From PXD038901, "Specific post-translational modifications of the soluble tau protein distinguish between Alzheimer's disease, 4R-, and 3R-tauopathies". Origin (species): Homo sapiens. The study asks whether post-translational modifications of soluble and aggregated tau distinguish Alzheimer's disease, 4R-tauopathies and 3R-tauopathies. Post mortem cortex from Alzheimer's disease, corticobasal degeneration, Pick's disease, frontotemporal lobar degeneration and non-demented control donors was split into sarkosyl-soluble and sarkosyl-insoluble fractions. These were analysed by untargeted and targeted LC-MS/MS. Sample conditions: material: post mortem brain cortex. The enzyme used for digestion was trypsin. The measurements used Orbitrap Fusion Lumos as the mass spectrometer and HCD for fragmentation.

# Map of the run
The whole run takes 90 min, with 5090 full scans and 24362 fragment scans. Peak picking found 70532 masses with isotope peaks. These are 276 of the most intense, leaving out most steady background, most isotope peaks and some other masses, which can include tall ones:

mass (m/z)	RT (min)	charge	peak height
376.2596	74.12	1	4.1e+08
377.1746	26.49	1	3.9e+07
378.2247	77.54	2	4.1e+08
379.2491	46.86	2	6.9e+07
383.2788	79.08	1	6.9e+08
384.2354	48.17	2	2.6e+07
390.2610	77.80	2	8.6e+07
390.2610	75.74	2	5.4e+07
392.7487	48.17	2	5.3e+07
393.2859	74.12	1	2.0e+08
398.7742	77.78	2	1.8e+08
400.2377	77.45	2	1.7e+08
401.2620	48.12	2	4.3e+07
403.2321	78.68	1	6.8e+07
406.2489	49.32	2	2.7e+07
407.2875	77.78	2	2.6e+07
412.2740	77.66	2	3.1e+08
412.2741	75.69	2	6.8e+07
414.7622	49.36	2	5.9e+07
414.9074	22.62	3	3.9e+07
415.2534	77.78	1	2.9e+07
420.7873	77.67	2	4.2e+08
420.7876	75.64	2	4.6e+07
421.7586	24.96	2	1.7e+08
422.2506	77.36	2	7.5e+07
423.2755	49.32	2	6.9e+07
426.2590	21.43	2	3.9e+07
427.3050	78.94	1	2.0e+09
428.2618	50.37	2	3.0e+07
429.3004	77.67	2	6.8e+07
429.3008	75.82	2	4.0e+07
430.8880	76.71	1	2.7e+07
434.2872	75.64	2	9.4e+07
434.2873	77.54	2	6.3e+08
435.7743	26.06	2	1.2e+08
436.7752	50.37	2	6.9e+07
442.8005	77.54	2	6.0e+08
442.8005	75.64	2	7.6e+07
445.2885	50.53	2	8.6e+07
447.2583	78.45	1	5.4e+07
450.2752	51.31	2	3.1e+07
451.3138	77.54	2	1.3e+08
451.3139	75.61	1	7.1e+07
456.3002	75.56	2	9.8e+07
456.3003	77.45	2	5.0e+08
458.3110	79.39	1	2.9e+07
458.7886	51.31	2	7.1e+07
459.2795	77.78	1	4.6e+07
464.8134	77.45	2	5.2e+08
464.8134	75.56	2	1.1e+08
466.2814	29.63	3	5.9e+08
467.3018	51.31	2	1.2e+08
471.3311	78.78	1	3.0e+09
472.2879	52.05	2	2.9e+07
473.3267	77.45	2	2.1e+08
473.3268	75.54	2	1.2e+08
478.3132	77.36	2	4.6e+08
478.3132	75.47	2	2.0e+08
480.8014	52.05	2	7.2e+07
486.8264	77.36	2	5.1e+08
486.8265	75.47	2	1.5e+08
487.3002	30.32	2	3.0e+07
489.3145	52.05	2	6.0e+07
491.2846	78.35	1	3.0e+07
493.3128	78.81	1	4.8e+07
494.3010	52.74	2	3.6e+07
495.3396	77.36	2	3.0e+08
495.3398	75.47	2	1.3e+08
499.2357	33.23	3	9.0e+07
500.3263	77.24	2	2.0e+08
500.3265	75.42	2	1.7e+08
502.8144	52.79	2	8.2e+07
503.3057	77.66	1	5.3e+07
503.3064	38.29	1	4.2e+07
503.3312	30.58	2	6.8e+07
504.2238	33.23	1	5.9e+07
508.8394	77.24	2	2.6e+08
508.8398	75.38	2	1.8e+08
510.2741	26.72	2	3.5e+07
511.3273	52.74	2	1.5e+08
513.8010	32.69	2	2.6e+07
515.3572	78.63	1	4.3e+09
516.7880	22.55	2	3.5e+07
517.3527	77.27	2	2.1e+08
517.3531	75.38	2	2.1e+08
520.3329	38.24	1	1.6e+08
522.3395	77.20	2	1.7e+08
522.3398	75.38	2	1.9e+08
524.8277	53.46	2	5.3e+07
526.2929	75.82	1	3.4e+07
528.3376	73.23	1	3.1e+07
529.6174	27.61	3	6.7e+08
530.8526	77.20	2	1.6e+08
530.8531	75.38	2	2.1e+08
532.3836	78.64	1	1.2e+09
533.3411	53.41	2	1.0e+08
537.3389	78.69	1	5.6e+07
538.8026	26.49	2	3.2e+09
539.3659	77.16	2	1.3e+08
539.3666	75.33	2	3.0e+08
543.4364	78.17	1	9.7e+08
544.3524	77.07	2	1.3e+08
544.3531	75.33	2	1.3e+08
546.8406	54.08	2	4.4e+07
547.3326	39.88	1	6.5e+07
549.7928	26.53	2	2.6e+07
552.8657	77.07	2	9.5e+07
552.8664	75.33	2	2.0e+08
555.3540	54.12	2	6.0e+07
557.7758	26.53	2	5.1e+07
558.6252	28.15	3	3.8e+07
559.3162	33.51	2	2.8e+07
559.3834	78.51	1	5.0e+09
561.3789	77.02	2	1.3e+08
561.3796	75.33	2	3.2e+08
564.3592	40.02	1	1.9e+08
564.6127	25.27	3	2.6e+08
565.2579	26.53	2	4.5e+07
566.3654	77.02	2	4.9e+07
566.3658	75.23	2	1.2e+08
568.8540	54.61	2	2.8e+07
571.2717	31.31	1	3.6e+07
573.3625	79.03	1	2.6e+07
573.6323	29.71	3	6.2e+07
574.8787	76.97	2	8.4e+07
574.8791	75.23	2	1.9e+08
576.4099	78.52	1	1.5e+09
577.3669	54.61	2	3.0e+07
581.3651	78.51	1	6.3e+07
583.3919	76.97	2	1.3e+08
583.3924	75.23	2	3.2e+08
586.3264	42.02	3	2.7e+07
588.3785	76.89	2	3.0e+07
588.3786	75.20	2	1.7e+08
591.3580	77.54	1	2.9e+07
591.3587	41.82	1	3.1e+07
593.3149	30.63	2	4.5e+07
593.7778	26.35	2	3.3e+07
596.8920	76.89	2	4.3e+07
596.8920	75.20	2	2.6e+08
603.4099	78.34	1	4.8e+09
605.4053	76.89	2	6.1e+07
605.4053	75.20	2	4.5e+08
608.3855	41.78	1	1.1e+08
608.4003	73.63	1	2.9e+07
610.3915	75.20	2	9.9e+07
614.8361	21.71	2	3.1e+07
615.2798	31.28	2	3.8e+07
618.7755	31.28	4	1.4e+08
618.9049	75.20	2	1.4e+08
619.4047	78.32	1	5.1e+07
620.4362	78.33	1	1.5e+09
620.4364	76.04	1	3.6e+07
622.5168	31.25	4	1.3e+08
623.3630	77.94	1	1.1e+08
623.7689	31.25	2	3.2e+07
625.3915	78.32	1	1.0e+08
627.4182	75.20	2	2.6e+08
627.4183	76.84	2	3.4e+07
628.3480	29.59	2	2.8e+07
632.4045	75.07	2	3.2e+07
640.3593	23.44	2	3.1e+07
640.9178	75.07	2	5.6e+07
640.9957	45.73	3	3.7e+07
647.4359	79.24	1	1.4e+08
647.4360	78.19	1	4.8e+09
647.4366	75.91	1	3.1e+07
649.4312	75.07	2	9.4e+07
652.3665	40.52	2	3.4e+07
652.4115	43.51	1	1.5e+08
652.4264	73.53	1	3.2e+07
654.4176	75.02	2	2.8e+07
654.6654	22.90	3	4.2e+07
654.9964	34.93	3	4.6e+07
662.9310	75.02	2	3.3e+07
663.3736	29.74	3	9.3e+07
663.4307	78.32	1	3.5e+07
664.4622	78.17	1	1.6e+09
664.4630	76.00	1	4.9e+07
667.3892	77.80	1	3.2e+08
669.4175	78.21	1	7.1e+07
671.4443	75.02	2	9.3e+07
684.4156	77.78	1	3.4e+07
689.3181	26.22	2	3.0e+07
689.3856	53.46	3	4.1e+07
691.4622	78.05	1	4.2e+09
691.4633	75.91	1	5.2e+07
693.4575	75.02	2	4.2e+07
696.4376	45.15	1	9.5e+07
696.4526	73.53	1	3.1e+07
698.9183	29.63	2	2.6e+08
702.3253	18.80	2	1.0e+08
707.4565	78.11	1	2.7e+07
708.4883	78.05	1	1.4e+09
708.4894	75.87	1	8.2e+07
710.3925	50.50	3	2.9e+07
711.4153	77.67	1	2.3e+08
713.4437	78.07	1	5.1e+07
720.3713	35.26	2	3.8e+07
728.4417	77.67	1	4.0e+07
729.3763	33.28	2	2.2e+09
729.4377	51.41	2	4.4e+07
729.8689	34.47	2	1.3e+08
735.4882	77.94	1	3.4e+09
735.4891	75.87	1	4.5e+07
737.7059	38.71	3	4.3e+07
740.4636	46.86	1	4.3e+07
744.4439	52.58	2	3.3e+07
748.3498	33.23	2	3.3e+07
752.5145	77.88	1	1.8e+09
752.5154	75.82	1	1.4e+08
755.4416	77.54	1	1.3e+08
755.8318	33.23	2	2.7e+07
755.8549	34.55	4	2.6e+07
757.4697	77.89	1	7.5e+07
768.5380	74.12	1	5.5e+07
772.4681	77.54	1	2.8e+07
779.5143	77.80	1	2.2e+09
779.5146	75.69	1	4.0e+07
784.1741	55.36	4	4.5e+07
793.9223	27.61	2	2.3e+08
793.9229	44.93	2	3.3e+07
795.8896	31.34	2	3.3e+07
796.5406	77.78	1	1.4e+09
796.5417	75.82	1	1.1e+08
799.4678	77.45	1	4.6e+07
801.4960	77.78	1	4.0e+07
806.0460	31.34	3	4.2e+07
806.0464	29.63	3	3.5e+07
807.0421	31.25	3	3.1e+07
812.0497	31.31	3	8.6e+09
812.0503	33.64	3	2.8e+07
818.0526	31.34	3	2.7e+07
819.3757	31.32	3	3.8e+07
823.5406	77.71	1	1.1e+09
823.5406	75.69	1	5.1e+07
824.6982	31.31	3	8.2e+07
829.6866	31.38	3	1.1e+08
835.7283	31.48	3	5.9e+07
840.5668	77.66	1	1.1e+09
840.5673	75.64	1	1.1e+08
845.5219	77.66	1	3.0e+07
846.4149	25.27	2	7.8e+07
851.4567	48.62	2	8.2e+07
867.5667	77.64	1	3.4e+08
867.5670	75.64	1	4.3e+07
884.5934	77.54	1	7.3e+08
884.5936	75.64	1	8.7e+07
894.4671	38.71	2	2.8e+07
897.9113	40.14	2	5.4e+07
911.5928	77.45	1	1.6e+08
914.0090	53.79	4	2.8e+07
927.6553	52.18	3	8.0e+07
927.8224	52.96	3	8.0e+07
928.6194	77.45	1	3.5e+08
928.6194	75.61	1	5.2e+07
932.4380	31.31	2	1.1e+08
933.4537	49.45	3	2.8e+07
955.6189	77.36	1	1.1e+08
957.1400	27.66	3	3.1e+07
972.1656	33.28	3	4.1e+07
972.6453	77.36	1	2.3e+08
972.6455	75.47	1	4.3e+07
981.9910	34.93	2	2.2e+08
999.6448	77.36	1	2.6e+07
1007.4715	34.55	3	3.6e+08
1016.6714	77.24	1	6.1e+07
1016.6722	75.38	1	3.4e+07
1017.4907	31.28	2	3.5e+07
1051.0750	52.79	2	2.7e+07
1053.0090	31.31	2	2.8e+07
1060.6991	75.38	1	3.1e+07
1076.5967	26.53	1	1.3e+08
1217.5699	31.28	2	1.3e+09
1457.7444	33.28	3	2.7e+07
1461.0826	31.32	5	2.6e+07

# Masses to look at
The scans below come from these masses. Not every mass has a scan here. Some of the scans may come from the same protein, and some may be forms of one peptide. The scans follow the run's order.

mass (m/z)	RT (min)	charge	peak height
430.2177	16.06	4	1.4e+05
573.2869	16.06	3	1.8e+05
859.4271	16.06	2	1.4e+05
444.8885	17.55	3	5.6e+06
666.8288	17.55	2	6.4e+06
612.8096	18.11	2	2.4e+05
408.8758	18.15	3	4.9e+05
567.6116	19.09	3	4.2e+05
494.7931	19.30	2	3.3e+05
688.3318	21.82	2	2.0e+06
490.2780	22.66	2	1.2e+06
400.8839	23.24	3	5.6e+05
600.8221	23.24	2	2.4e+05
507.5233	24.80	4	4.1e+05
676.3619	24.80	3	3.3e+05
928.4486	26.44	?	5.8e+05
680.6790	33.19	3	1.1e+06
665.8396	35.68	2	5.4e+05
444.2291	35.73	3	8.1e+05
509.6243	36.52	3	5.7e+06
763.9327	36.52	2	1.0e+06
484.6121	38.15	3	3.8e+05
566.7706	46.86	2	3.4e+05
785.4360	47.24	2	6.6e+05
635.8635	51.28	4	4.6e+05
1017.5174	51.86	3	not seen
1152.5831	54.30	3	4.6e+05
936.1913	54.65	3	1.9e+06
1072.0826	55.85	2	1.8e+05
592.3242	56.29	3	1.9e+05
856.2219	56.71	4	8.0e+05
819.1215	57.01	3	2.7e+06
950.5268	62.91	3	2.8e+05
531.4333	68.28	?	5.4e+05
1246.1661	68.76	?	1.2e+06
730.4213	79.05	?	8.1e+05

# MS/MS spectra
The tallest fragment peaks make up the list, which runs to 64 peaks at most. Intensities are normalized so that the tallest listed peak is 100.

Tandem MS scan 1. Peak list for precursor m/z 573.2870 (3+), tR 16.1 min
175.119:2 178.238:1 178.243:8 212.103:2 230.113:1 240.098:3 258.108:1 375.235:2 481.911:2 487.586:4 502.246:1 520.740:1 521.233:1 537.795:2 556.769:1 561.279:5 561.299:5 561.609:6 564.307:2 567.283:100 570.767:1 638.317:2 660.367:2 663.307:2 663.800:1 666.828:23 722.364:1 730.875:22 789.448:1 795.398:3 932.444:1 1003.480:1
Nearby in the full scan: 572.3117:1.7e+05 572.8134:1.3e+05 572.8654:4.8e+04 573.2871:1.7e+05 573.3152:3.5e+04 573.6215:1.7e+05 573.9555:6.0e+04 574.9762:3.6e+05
Call: QEKGGSRGEEVGELSR [99%]
Matched peaks:
y1 175.119
y3 375.235
y5 561.299
y6 660.367
y12^2 638.317
y13^2 666.828
y14^2 730.875
y14^3 487.586
y15^2 795.398
b2 258.108
y14-17^2 722.364
b2-18 240.098
b10-18^2 520.740
b10-17^2 521.233
b11-17^2 570.767
b13-18^2 663.307
b13-17^2 663.800
a2 230.113
precursor-18^3 567.283

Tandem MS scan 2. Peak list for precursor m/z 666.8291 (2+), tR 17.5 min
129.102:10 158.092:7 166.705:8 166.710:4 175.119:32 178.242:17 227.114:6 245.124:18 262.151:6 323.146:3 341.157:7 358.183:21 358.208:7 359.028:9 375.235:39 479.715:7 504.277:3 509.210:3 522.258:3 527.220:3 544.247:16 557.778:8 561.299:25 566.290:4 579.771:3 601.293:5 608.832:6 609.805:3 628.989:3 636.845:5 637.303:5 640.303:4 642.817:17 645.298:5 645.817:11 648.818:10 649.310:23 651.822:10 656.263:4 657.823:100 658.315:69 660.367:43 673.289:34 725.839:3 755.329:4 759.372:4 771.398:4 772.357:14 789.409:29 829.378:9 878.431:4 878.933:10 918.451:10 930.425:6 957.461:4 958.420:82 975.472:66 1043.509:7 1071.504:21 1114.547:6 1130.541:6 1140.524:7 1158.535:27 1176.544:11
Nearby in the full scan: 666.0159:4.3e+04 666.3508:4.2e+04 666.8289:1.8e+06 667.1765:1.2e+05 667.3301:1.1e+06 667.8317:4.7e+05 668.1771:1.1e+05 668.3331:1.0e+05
Compared with scan 1, this peptide measures about 385.20 Da lighter. Recurring here: that scan's y1, y3, y5 and y6.
Call: GGSRGEEVGELSR [99%]
Matched peaks:
y1 175.119
y2 262.151
y3 375.235
y4 504.277
y5 561.299
y6 660.367
y7 789.409
y8 918.451
y9 975.472
y10^2 566.290
y11^2 609.805
b4 358.183
b6 544.247
b7 673.289
b8 772.357
b9 829.378
b10 958.420
b10^2 479.715
b11 1071.504
b12 1158.535
b12^2 579.771
y1-17 158.092
y2-17 245.124
y3-17 358.208
y7-18 771.398
y9-18 957.461
y10-17 1114.547
y10-17^2 557.778
y11-17^2 601.293
b4-17 341.157
b6-17 527.220
b7-17 656.263
b8-17 755.329
b12-18 1140.524
a7 645.298
a10 930.425
a11 1043.509
a12 1130.541
precursor-18^2 657.823
precursor-17^2 658.315

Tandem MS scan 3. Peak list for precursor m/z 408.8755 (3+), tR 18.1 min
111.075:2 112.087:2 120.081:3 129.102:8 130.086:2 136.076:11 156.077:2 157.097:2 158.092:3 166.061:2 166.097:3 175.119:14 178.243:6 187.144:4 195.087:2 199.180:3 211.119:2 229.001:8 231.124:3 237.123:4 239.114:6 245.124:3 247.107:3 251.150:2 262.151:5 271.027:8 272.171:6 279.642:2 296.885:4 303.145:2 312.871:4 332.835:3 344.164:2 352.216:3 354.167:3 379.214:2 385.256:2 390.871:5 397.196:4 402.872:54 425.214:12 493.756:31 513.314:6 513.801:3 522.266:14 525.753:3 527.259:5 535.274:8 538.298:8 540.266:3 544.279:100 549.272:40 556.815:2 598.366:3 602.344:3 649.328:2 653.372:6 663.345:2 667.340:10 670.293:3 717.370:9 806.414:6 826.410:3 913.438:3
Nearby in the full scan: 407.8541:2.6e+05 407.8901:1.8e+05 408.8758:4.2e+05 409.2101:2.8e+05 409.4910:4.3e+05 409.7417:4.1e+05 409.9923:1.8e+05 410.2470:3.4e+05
Call: HTYRELYSR [99%]
Matched peaks:
y1 175.119
y2 262.151
y3 425.214
y4 538.298
y5 667.340
y7^2 493.756
y8^2 544.279
b2 239.114
b4^2 279.642
b5^2 344.164
b8^2 525.753
y1-17 158.092
y2-17 245.124
y5-18 649.328
y6-17 806.414
y8-18^2 535.274
b4-18 540.266
b5-17 670.293
a2 211.119
precursor-18^3 402.872
Imm-R-17 112.087
Imm-Y 136.076

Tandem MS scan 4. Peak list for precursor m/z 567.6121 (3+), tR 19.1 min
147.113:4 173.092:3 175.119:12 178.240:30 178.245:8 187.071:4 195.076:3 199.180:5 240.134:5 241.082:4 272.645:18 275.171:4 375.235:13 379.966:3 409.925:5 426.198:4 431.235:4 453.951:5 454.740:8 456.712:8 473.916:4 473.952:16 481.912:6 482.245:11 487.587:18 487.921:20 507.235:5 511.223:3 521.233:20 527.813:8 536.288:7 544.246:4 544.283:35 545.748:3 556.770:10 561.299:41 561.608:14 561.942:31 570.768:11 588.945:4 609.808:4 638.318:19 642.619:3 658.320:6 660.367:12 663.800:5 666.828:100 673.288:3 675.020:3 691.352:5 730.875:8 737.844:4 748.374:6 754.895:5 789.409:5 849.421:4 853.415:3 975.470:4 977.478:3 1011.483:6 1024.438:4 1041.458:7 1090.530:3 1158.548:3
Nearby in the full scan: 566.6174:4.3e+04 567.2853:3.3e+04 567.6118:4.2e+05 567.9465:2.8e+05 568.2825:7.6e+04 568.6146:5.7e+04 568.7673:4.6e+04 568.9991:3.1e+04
Relative to scan 1, this peptide measures about 17.02 Da lighter. The peaks in common include that scan's y1, y3, y5, y6, y12^2, y13^2, y14^2 and y14^3. Moved by the same mass: that scan's b2 to 241.082.
Call: (pyro)-QEKGGSRGEEVGELSR [99%]
Matched peaks:
y1 175.119
y3 375.235
y5 561.299
y6 660.367
y7 789.409
y9 975.470
y11^2 609.808
y12^2 638.318
y13^2 666.828
y14^2 730.875
y14^3 487.587
b2 241.082
b4 426.198
b9^2 456.712
b10 1041.458
b10^2 521.233
b11^2 570.768
b13^2 663.800
y13-17^2 658.320
b10-17 1024.438
precursor-18^3 561.608
precursor-17^3 561.942
internal GE 187.071
y14^3 M+1 487.921

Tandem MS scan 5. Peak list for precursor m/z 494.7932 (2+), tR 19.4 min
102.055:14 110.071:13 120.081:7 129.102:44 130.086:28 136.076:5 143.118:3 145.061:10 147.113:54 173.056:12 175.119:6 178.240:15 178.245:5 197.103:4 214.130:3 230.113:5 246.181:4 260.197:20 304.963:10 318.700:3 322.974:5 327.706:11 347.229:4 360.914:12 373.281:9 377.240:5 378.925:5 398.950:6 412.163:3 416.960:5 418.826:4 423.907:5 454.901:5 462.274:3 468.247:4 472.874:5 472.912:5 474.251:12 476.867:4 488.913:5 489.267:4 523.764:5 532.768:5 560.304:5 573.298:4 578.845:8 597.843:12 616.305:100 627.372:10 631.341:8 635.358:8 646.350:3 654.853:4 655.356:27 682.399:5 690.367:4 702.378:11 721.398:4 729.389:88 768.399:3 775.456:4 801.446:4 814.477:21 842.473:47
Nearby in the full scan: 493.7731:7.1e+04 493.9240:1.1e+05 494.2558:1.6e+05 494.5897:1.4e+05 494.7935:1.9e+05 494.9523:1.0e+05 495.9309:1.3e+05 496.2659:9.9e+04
Call: GRTSVDIIK [98%]
Matched peaks:
y1 147.113
y2 260.197
y3 373.281
y7 775.456
b2 214.130
b6 616.305
b7 729.389
b8 842.473
y1-18 129.102
y1-17 130.086
b2-17 197.103
a8 814.477

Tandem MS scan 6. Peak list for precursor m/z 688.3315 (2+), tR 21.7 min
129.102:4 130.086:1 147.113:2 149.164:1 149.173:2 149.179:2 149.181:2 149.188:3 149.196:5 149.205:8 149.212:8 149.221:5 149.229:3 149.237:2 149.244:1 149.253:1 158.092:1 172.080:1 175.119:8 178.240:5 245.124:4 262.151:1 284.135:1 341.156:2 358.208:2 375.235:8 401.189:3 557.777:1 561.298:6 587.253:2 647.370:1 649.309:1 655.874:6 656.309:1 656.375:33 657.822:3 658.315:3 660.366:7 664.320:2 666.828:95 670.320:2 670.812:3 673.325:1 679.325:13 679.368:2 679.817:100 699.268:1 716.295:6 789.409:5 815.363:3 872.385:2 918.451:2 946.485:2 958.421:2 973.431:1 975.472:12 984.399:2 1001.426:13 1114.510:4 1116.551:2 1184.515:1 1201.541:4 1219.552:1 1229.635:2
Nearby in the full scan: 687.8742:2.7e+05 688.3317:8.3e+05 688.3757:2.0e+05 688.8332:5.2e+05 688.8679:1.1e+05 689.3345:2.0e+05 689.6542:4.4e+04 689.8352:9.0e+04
Against scan 2, the neutral mass is about 43.00 Da heavier. Shared peaks include scan 2's y1, y2, y3, y5, y6, y7, y8 and y9. Moved by the same mass: that scan's b4 to 401.189, b6 to 587.253, b7 to 716.295, b8 to 815.363, b9 to 872.385.
Call: (carb)-GGSRGEEVGELSR [70%]
Matched peaks:
y1 175.119
y2 262.151
y3 375.235
y5 561.298
y6 660.366
y7 789.409
y8 918.451
y9 975.472
b4 401.189
b6 587.253
b7 716.295
b8 815.363
b9 872.385
b10 1001.426
b11 1114.510
b12 1201.541
y1-17 158.092
y2-17 245.124
y3-17 358.208
y10-17^2 557.777
b7-17 699.268
b10-17 984.399
b12-17 1184.515
a10 973.431
precursor-18^2 679.325
precursor-17^2 679.817

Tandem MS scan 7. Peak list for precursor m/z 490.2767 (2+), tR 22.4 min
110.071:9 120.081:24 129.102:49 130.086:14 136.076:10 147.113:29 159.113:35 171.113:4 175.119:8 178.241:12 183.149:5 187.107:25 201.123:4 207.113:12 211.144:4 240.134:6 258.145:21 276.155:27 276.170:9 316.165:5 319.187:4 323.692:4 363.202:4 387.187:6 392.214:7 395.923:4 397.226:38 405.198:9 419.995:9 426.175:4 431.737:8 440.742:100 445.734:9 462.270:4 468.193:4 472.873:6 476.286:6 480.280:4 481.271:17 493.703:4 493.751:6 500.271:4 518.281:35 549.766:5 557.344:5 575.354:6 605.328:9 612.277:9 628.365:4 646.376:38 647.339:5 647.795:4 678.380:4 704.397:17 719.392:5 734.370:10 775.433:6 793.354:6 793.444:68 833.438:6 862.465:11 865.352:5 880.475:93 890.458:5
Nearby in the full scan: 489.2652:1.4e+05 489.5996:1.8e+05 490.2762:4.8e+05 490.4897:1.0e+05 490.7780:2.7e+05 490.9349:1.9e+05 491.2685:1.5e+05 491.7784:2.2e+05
Call: GIYKLEEK [65%]
Matched peaks:
y1 147.113
y2 276.155
y3 405.198
y4 518.281
y5 646.376
y5^2 323.692
b2 171.113
b4 462.270
b5 575.354
b6 704.397
b7 833.438
y1-18 129.102
y1-17 130.086
y2-18 258.145
y3-18 387.187
y4-18 500.271
y5-18 628.365
b3-18 316.165
b5-18 557.344
precursor-18^2 481.271
Imm-Y 136.076

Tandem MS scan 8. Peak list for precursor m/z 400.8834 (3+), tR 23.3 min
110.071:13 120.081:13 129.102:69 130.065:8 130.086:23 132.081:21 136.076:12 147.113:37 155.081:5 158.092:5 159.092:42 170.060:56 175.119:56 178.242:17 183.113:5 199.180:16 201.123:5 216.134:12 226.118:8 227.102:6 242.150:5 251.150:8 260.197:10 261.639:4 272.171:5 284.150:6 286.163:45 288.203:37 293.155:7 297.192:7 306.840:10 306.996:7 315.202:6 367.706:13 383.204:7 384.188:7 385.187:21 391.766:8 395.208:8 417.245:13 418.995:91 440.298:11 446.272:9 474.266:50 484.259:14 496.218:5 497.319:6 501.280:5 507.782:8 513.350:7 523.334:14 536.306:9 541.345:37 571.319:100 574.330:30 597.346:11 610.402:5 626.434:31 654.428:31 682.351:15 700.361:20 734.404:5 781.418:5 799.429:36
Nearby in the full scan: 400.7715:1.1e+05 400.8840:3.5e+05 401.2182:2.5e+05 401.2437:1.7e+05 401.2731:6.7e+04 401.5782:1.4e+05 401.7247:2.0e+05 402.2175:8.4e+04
Call: WSKVEPGELR [99%]
Matched peaks:
y1 175.119
y2 288.203
y3 417.245
y4 474.266
y5 571.319
y5^2 286.163
y6 700.361
y7 799.429
y9^2 507.782
b4 501.280
y1-17 158.092
y6-18 682.351
y7-18 781.418
b3-17 385.187
b4-17 484.259
b7-17^2 384.188
precursor-17^3 395.208
internal SKV-18 297.192
internal SKV 315.202
Imm-W 159.092

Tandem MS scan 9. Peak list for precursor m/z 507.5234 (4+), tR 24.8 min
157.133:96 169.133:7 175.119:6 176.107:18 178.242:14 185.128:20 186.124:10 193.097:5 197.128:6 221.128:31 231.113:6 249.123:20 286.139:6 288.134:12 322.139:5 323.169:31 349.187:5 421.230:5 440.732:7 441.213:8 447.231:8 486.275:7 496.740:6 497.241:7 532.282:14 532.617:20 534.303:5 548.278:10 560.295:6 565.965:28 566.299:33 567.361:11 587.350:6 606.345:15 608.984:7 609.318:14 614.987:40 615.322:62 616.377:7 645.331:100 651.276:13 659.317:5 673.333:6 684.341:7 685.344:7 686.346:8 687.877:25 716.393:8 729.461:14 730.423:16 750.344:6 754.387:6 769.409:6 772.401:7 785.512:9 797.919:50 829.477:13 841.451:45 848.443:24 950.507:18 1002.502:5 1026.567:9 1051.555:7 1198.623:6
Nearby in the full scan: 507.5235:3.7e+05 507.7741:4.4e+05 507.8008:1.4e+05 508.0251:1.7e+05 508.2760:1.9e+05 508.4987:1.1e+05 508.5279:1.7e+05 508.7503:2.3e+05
Call: AIFTGYYGKGKPVPTQGSR [99%]
Matched peaks:
y1 175.119
y4 447.231
y5 548.278
y6 645.331
y6^2 323.169
y8 841.451
y8^2 421.230
y10 1026.567
y12^2 606.345
y13^2 687.877
y14^2 769.409
y15^2 797.919
y15^3 532.282
y16^2 848.443
y16^3 565.965
y17^3 614.987
b2 185.128
a2 157.133
internal PV-28 169.133
internal GK 186.124
internal PV 197.128
internal FT-28 221.128
internal FT-18 231.113
internal FT 249.123
internal TGY 322.139
internal YGK 349.187
y15^3 M+1 532.617
y16^3 M+1 566.299
y17^3 M+1 615.322

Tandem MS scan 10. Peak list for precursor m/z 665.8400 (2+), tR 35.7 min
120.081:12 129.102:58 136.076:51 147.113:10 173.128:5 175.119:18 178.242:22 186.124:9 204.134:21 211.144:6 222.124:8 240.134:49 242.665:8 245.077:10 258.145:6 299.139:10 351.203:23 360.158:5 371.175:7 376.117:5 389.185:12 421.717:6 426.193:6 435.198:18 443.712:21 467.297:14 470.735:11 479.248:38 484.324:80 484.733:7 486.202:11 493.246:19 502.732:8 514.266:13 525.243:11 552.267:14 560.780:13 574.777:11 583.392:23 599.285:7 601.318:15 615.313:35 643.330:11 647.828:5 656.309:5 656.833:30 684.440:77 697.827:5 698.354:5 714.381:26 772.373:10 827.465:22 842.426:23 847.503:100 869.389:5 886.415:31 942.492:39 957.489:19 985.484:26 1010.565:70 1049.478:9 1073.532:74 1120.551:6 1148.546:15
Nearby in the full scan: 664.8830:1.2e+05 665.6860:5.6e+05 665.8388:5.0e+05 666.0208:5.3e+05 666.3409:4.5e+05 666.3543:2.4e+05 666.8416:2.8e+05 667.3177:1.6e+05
Call: EKMDLVTYFGK [99%]
Matched peaks:
y1 147.113
y2 204.134
y3 351.203
y4 514.266
y5 615.313
y6 714.381
y7 827.465
y8 942.492
y9 1073.532
y10^2 601.318
b2 258.145
b3 389.185
y1-18 129.102
y2-18 186.124
b2-18 240.134
b3-18 371.175
b4-18 486.202
b5-18 599.285
b6-18 698.354
precursor-18^2 656.833
internal MDL 360.158
Imm-F 120.081
Imm-Y 136.076
Likely also present: KRGWDENVYYTVPLVR, charge 3, m/z 665.69; its peaks: y1 175.119, y4 484.324, y5 583.392, b5 643.330, y6 684.440, b6 772.373, y7 847.503, b7 886.415, b8 985.484, y8 1010.565, b9 1148.546

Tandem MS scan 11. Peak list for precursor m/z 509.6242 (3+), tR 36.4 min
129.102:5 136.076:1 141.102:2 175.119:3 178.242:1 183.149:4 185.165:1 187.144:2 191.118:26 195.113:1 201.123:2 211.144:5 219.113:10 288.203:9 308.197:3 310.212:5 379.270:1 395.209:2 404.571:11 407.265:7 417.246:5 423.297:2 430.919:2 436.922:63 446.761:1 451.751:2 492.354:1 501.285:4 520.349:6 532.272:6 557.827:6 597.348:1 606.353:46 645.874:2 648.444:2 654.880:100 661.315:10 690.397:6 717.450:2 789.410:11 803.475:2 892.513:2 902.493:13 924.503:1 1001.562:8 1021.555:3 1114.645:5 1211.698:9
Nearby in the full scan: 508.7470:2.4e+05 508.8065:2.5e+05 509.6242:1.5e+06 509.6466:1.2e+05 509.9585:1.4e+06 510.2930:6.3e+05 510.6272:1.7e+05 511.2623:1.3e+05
Call: FAPPLVIKEDELR [99%]
Matched peaks:
y1 175.119
y2 288.203
y3 417.246
y4 532.272
y5 661.315
y6 789.410
y6^2 395.209
y7 902.493
y7^2 451.751
y8 1001.562
y8^2 501.285
y9 1114.645
y9^2 557.827
y10 1211.698
y10^2 606.353
y10^3 404.571
y11^2 654.880
y11^3 436.922
y12^2 690.397
b2 219.113
y10-18^2 597.348
y11-18^2 645.874
a2 191.118
internal PL-28 183.149
internal PP 195.113
internal PL 211.144
internal PPL 308.197
internal PLV 310.212
internal PPLV 407.265
internal PLVI 423.297
internal PPLVI 520.349
internal PPLVIK 648.444

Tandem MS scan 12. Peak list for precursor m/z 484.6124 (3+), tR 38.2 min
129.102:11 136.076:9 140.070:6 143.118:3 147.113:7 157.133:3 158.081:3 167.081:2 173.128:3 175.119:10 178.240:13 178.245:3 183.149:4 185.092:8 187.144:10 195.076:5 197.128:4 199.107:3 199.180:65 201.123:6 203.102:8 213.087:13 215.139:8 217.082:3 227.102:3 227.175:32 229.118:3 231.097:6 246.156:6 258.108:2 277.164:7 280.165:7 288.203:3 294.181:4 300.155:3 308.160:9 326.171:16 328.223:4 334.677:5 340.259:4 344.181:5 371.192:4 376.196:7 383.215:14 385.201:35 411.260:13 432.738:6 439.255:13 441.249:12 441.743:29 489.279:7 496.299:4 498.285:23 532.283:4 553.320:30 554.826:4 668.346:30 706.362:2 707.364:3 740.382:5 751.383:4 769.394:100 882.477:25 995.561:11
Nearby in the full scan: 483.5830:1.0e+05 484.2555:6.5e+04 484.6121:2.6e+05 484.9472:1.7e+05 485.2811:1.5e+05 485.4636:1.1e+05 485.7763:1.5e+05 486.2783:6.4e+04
Call: ETLILITN(deam)GLHAR [99%]
Matched peaks:
y1 175.119
y2 246.156
y3 383.215
y4 496.299
y5 553.320
y5^2 277.164
y6 668.346
y6^2 334.677
y7 769.394
y7^2 385.201
y8 882.477
y8^2 441.743
y9 995.561
y9^2 498.285
y10^2 554.826
b2 231.097
b3 344.181
y7-18 751.383
y7-18^2 376.196
y8-18^2 432.738
y9-18^2 489.279
b2-18 213.087
b3-18 326.171
b4-18 439.255
a2 203.102
internal TL-28 187.144
internal TL-18 197.128
internal LI-28 199.180
internal TL 215.139
internal TN(deam) 217.082
internal LI 227.175
internal TLI 328.223
internal LIL 340.259

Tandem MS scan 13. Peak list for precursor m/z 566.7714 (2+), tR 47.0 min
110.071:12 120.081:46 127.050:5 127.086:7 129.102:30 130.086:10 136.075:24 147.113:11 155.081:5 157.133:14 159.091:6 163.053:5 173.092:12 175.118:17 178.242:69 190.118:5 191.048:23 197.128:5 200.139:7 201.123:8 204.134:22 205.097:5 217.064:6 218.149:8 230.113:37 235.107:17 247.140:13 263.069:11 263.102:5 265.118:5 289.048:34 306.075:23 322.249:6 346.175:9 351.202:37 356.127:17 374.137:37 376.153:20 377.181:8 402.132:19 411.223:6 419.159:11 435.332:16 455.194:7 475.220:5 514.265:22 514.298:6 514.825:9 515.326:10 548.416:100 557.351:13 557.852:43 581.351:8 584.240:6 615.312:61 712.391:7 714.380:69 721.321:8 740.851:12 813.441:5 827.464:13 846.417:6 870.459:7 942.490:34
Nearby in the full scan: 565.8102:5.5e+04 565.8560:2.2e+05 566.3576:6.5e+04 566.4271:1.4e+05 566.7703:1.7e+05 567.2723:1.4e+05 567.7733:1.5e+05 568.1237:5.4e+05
Compared with scan 10, this peptide measures about 198.14 Da lighter. Shared peaks include scan 10's y1, y2, y3, y4, y5, y6, y7 and y8. Moved by the same mass: scan 10's b3 to 191.048 (b1 here).
Call: (carb)-M(ox)DLVTYFGK [90%]
Matched peaks:
y1 147.113
y2 204.134
y3 351.202
y4 514.265
y5 615.312
y6 714.380
y7 827.464
y8 942.490
b1 191.048
b2 306.075
b3 419.159
y1-18 129.102
y1-17 130.086
a1 163.053
Imm-F 120.081
Imm-Y 136.075

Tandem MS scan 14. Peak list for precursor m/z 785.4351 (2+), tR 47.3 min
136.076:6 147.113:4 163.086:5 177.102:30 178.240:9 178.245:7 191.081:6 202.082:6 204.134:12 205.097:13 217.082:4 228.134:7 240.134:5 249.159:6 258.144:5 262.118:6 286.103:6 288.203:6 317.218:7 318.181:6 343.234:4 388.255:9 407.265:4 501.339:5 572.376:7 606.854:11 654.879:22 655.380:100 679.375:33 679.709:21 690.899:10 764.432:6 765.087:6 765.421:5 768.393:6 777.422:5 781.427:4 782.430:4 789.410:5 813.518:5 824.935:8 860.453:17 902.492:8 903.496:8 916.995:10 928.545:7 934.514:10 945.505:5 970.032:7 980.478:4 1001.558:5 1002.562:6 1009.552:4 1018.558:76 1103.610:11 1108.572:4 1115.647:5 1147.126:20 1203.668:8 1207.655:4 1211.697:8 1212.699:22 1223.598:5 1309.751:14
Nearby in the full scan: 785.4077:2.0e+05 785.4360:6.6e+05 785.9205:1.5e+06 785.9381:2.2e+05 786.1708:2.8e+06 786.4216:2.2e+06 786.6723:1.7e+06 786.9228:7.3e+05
Call: (carb)-FAPPLVIKEDELR [35%]
Matched peaks:
y2 288.203
y6 789.410
y7 902.492
y8 1001.558
y10 1211.697
y11^2 654.879
b1 191.081
b2 262.118
a1 163.086
y7 M+1 903.496

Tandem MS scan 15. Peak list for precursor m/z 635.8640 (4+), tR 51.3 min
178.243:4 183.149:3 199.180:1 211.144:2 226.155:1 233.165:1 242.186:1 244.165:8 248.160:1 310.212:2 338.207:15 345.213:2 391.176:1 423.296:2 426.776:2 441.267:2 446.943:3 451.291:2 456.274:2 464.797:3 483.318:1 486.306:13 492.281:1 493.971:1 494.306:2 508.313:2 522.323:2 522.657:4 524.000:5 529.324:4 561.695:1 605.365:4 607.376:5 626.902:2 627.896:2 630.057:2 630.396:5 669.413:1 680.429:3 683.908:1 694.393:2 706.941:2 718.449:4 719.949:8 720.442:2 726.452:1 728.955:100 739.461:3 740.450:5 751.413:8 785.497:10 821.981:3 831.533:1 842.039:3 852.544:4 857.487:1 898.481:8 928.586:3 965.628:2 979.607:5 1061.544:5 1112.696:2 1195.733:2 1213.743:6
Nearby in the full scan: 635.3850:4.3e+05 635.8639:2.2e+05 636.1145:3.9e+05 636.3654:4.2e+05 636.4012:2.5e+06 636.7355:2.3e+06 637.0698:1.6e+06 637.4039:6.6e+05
Call: KLKPGLEKDFLPLYFGWFLTK [90%]
Matched peaks:
y2 248.160
y4 508.313
y5 694.393
y6 751.413
y7 898.481
y8 1061.544
b2 242.186
b12^2 683.908
b12^3 456.274
b13^2 740.450
b13^3 493.971
b14^2 821.981
b13^3 M+1 494.306

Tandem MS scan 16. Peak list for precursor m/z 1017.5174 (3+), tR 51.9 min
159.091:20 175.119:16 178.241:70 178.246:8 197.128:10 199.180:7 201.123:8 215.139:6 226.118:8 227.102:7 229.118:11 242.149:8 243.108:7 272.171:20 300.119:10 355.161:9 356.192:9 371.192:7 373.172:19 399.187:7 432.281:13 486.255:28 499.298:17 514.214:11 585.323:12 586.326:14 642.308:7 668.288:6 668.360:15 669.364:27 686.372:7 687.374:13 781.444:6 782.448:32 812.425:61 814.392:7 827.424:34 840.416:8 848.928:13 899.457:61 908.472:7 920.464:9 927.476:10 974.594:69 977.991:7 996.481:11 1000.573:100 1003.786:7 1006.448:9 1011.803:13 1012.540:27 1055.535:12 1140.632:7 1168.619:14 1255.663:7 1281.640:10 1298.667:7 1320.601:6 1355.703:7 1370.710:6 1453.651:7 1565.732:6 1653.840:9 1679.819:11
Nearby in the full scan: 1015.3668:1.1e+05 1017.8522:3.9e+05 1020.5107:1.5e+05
Call: no peptide assigned

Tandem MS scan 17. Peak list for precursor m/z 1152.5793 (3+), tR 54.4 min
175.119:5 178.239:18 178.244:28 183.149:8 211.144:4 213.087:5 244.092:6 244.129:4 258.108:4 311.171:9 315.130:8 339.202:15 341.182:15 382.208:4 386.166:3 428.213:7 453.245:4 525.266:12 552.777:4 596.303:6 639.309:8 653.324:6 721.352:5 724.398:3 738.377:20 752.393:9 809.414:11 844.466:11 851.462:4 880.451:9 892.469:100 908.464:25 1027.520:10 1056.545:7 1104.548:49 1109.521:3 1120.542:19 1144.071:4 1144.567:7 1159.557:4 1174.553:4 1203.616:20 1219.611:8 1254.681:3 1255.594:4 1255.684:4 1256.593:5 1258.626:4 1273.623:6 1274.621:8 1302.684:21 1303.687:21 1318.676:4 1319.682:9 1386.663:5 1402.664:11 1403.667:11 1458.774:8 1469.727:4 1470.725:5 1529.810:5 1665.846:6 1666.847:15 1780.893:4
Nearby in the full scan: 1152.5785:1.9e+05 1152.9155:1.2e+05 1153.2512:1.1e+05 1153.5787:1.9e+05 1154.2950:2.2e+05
Call: ALQDPNVAAFM(ox)VEPIQGEAGVVVPDPGYLMGVR [99%]
Matched peaks:
y1 175.119
y8 892.469
y10 1104.548
y10^2 552.777
y11 1203.616
y12 1302.684
y14 1458.774
y15 1529.810
b4 428.213
b5 525.266
b6 639.309
b7 738.377
b8 809.414
b9 880.451
b10 1027.520
b11 1174.553
b12 1273.623
b13 1402.664
b7-17 721.352
b12-17 1256.593
internal PI-28 183.149
internal PI 211.144
internal DP 213.087
internal QD 244.092
internal GEA 258.108
internal PNV 311.171
internal QGE 315.130
internal PIQ 339.202
internal PNVA 382.208
internal QGEA 386.166
internal PNVAA 453.245
internal PIQGEA 596.303
b12 M+1 1274.621
y12 M+1 1303.687
b13 M+1 1403.667

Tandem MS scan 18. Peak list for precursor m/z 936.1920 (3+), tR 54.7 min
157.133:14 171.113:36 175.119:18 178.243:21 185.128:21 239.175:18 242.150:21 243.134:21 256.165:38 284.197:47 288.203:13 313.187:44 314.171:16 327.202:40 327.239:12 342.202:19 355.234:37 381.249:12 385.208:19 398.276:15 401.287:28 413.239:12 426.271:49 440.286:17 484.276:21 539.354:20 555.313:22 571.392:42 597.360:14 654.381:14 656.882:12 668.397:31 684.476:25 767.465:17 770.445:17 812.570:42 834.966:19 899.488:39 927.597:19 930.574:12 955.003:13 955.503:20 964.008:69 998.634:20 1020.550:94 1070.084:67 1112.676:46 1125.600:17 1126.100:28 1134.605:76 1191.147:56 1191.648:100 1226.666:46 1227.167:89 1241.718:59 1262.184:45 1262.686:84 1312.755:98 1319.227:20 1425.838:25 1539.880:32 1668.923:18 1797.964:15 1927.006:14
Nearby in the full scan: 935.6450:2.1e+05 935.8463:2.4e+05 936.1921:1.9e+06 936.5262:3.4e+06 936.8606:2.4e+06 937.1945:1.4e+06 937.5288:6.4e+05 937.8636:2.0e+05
Call: VAIAALEVLEEENLAENADKLGIILR [99%]
Matched peaks:
y1 175.119
y2 288.203
y3 401.287
y5 571.392
y6 684.476
y7 812.570
y8 927.597
y9 998.634
y10 1112.676
y11 1241.718
y12 1312.755
y12^2 656.882
y13 1425.838
y14 1539.880
y14^2 770.445
y15 1668.923
y15^2 834.966
y16 1797.964
y16^2 899.488
y17 1927.006
y17^2 964.008
y18^2 1020.550
y19^2 1070.084
y20^2 1134.605
y21^2 1191.147
y22^2 1226.666
y23^2 1262.184
b2 171.113
b3 284.197
b4 355.234
b5 426.271
b6 539.354
b7 668.397
b8 767.465
y7-17^2 398.276
y17-18^2 955.003
y17-17^2 955.503
y20-18^2 1125.600
y20-17^2 1126.100
a4 327.239
internal AI-28 157.133
internal AI 185.128
internal LE 243.134
internal AIA 256.165
internal ALE 314.171
internal AIAA 327.202
internal LEV 342.202
internal AALE 385.208
internal ALEV 413.239
y21^2 M+1 1191.648
y22^2 M+1 1227.167
y23^2 M+1 1262.686

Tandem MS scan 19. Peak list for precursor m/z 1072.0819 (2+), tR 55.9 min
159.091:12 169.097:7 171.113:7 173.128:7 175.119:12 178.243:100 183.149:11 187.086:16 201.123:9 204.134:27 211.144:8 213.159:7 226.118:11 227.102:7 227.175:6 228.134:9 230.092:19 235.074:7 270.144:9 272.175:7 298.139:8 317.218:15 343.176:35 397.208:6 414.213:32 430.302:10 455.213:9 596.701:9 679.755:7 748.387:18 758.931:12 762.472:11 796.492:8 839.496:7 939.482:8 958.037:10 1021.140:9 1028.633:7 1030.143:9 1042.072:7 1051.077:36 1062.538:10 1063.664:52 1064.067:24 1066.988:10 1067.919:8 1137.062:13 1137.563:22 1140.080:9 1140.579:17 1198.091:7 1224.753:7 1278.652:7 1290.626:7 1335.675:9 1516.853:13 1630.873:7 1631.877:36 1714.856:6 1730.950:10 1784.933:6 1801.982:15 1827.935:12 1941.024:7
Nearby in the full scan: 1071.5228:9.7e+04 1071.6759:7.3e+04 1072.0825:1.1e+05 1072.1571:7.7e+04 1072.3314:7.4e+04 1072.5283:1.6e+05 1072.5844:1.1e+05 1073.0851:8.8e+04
Call: (carb)-WLAVDYENVRPDIVLLGK [40%]
Matched peaks:
y2 204.134
y3 317.218
y4 430.302
y14 1630.873
b1 230.092
b2 343.176
b3 414.213
Imm-W 159.091

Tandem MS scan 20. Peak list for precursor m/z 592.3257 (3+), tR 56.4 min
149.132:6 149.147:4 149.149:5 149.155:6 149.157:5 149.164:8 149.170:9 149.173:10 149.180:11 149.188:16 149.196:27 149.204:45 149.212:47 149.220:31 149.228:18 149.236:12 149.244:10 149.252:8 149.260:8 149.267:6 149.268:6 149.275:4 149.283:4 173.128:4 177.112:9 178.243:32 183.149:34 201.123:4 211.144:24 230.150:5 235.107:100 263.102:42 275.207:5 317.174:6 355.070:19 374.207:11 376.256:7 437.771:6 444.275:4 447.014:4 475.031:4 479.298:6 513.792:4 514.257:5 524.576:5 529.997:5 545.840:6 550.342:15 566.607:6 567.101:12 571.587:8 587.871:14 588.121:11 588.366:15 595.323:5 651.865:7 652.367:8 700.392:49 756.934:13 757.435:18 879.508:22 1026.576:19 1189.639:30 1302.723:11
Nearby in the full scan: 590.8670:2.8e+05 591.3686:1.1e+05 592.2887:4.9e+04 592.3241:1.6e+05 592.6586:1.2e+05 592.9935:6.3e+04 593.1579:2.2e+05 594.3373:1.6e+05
Call: DFLPLYFGWFLTKK [99%]
Matched peaks:
y2 275.207
y3 376.256
y7 879.508
y8 1026.576
y8^2 513.792
y9 1189.639
y9^2 595.323
y10 1302.723
y10^2 651.865
y11^2 700.392
y12^2 756.934
b2 263.102
a2 235.107
internal PLY 374.207
y10^2 M+1 652.367
y12^2 M+1 757.435

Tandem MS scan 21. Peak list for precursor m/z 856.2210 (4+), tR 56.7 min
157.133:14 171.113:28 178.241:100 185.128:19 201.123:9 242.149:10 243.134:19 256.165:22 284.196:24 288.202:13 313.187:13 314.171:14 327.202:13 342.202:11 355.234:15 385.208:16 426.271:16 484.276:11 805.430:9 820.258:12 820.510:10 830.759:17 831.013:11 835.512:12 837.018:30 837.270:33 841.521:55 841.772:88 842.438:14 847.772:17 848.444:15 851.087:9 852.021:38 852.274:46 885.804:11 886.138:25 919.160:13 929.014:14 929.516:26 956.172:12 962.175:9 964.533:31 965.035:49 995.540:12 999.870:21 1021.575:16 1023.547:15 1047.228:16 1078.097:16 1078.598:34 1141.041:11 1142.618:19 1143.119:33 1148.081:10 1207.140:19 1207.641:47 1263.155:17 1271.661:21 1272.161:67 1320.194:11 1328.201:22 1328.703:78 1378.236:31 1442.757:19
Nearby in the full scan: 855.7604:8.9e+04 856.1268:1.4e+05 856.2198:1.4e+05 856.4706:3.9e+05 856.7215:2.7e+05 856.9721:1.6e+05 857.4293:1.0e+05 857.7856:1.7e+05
Compared with scan 18, the neutral mass is about 615.30 Da heavier. Shared peaks include scan 18's b2, b3, b4 and b5. Moved by the same mass, divided by the ion's charge: that scan's y12^2 to 964.533 (y17^2 here), y14^2 to 1078.097 (y19^2 here), y15^2 to 1142.618 (y20^2 here), y16^2 to 1207.140 (y21^2 here), y17^2 to 1271.661 (y22^2 here).
Call: VAIAALEVLEEENLAENADKLGIILRNELMK [90%]
Matched peaks:
y16^2 929.014
y17^2 964.533
y19^2 1078.097
y20^2 1142.618
y21^2 1207.140
y22^2 1271.661
y23^2 1328.201
y23^3 885.804
b2 171.113
b3 284.196
b4 355.234
b5 426.271
y22-17^2 1263.155
y23^3 M+1 886.138
y16^2 M+1 929.516
y17^2 M+1 965.035
y19^2 M+1 1078.598
y20^2 M+1 1143.119
y21^2 M+1 1207.641

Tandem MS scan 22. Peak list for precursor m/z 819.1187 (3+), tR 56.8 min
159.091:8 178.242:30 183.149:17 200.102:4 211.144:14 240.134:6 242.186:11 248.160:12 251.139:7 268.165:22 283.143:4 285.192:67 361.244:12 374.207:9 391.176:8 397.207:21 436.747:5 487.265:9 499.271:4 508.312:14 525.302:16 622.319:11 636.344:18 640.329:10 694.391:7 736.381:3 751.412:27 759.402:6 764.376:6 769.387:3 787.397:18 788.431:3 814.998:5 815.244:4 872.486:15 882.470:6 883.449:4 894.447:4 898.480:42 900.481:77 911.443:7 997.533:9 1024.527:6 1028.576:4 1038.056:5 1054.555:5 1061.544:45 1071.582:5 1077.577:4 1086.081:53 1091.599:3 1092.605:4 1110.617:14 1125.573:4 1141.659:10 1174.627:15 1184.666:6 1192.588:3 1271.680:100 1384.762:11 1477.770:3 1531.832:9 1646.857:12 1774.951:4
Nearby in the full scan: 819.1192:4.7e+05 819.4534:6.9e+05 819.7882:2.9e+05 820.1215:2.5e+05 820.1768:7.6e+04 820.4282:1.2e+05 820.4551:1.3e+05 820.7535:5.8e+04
Against scan 15, the neutral mass is about 85.09 Da lighter. Shared peaks include that scan's y2, y4, y5, y6, y7 and y8.
Call: LK(carb)PGLEKDFLPLYFGWFLTK [85%]
Matched peaks:
y2 248.160
y3 361.244
y4 508.312
y5 694.391
y6 751.412
y7 898.480
y8 1061.544
y9 1174.627
y10 1271.680
y10^2 636.344
y11 1384.762
y12 1531.832
y13 1646.857
y14 1774.951
y18^2 1086.081
b2 285.192
b9 1071.582
b10 1184.666
y18-17^2 1077.577
b2-17 268.165
b9-17 1054.555
internal LP-28 183.149
internal LP 211.144
internal PLY 374.207
internal FGW 391.176
internal PGLE 397.207
internal PGLEK 525.302
internal PGLEKD 640.329
internal PLYFGW 764.376
Imm-W 159.091

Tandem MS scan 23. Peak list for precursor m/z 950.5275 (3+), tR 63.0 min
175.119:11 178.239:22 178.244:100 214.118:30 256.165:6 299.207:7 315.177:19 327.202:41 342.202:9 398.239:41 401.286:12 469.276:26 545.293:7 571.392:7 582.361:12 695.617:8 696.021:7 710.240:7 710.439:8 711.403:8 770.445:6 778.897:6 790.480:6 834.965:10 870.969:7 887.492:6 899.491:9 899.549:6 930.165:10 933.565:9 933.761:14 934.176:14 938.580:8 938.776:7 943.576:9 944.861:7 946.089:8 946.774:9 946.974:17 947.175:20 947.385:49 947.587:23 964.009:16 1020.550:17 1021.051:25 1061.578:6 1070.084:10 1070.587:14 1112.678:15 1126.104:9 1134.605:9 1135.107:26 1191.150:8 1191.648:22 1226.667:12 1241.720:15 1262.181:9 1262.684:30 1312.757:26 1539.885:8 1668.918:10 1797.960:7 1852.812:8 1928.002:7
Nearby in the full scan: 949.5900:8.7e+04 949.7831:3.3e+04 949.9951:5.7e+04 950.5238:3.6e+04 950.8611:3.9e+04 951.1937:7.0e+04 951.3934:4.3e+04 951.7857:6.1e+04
Compared with scan 18, this peptide measures about 43.01 Da heavier. Shared peaks include scan 18's y16^2, y17^2, y18^2, y19^2, y20^2, y21^2, y22^2 and y23^2. Shifted by that mass: scan 18's b2 to 214.118, b3 to 327.202, b4 to 398.239, b5 to 469.276, b6 to 582.361.
Call: (carb)-VAIAALEVLEEENLAENADKLGIILR [90%]
Matched peaks:
y1 175.119
y3 401.286
y5 571.392
y10 1112.678
y11 1241.720
y12 1312.757
y14 1539.885
y14^2 770.445
y15 1668.918
y15^2 834.965
y16 1797.960
y16^2 899.491
y17^2 964.009
y18^2 1020.550
y19^2 1070.084
y20^2 1134.605
y21^2 1191.150
y22^2 1226.667
y23^2 1262.181
b2 214.118
b3 327.202
b4 398.239
b5 469.276
b6 582.361
b7 711.403
y19-17^2 1061.578
a3 299.207
internal AIA 256.165
internal LEV 342.202
y18^2 M+1 1021.051
y19^2 M+1 1070.587
y21^2 M+1 1191.648

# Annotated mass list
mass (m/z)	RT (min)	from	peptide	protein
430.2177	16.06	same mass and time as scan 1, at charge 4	QEKGGSRGEEVGELSR	CNP
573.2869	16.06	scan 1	QEKGGSRGEEVGELSR	CNP
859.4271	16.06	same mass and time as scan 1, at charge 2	QEKGGSRGEEVGELSR	CNP
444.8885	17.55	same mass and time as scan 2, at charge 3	GGSRGEEVGELSR	CNP
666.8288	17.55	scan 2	GGSRGEEVGELSR	CNP
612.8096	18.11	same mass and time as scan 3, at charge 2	HTYRELYSR	ACSF3
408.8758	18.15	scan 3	HTYRELYSR	ACSF3
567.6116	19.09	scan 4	(pyro)-QEKGGSRGEEVGELSR	CNP
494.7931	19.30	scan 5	GRTSVDIIK	ACSF3
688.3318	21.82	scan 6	(carb)-GGSRGEEVGELSR (uncertain)	CNP, if the peptide is right
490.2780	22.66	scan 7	GIYKLEEK (uncertain)	-
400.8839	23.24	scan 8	WSKVEPGELR	HAPLN2
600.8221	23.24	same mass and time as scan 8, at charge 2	WSKVEPGELR	HAPLN2
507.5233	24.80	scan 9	AIFTGYYGKGKPVPTQGSR	CNP
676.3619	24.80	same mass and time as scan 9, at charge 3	AIFTGYYGKGKPVPTQGSR	CNP
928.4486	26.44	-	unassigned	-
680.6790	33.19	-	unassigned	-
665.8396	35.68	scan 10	EKMDLVTYFGK	CNP
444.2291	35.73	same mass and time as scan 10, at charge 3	EKMDLVTYFGK	CNP
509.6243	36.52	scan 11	FAPPLVIKEDELR	OAT
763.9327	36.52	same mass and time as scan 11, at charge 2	FAPPLVIKEDELR	OAT
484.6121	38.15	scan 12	ETLILITN(deam)GLHAR	HAPLN2
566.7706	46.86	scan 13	(carb)-M(ox)DLVTYFGK	CNP
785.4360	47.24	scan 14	(carb)-FAPPLVIKEDELR (only a guess)	OAT, if the peptide is right
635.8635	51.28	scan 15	KLKPGLEKDFLPLYFGWFLTK	CNP
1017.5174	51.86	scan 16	unassigned	-
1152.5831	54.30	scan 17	ALQDPNVAAFM(ox)VEPIQGEAGVVVPDPGYLMGVR	OAT
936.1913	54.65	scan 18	VAIAALEVLEEENLAENADKLGIILR	OAT
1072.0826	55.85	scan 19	(carb)-WLAVDYENVRPDIVLLGK (only a guess)	OAT, if the peptide is right
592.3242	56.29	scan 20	DFLPLYFGWFLTKK	CNP
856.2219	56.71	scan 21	VAIAALEVLEEENLAENADKLGIILRNELMK	OAT
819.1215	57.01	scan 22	LK(carb)PGLEKDFLPLYFGWFLTK	CNP
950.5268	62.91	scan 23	(carb)-VAIAALEVLEEENLAENADKLGIILR	OAT
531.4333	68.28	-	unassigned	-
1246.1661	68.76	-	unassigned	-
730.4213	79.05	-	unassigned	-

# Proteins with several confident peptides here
- Scans 1, 2, 4, 9, 10, 13, 15, 20 and 22: 8 peptides of 2',3'-cyclic-nucleotide 3'-phosphodiesterase (CNP, P09543). These scans cover residues 176-197, 234-244, 354-369 and 392-410 of its 421 residues. Scan 6 may belong here too.
- Scans 3 and 5: 2 peptides of Malonate--CoA ligase ACSF3, mitochondrial (ACSF3, Q4G176). These scans cover residues 66-74 and 470-478 of its 576 residues.
- Scans 8 and 12: 2 peptides of Hyaluronan and proteoglycan link protein 2 (HAPLN2, Q9GZV7). These scans cover residues 70-92 of its 340 residues.
- Scans 11, 17, 18, 21 and 23: 4 peptides of Ornithine aminotransferase, mitochondrial (OAT, P04181). These scans cover residues 218-250, 332-362 and 414-426 of its 439 residues. Scans 14 and 19 may belong here too.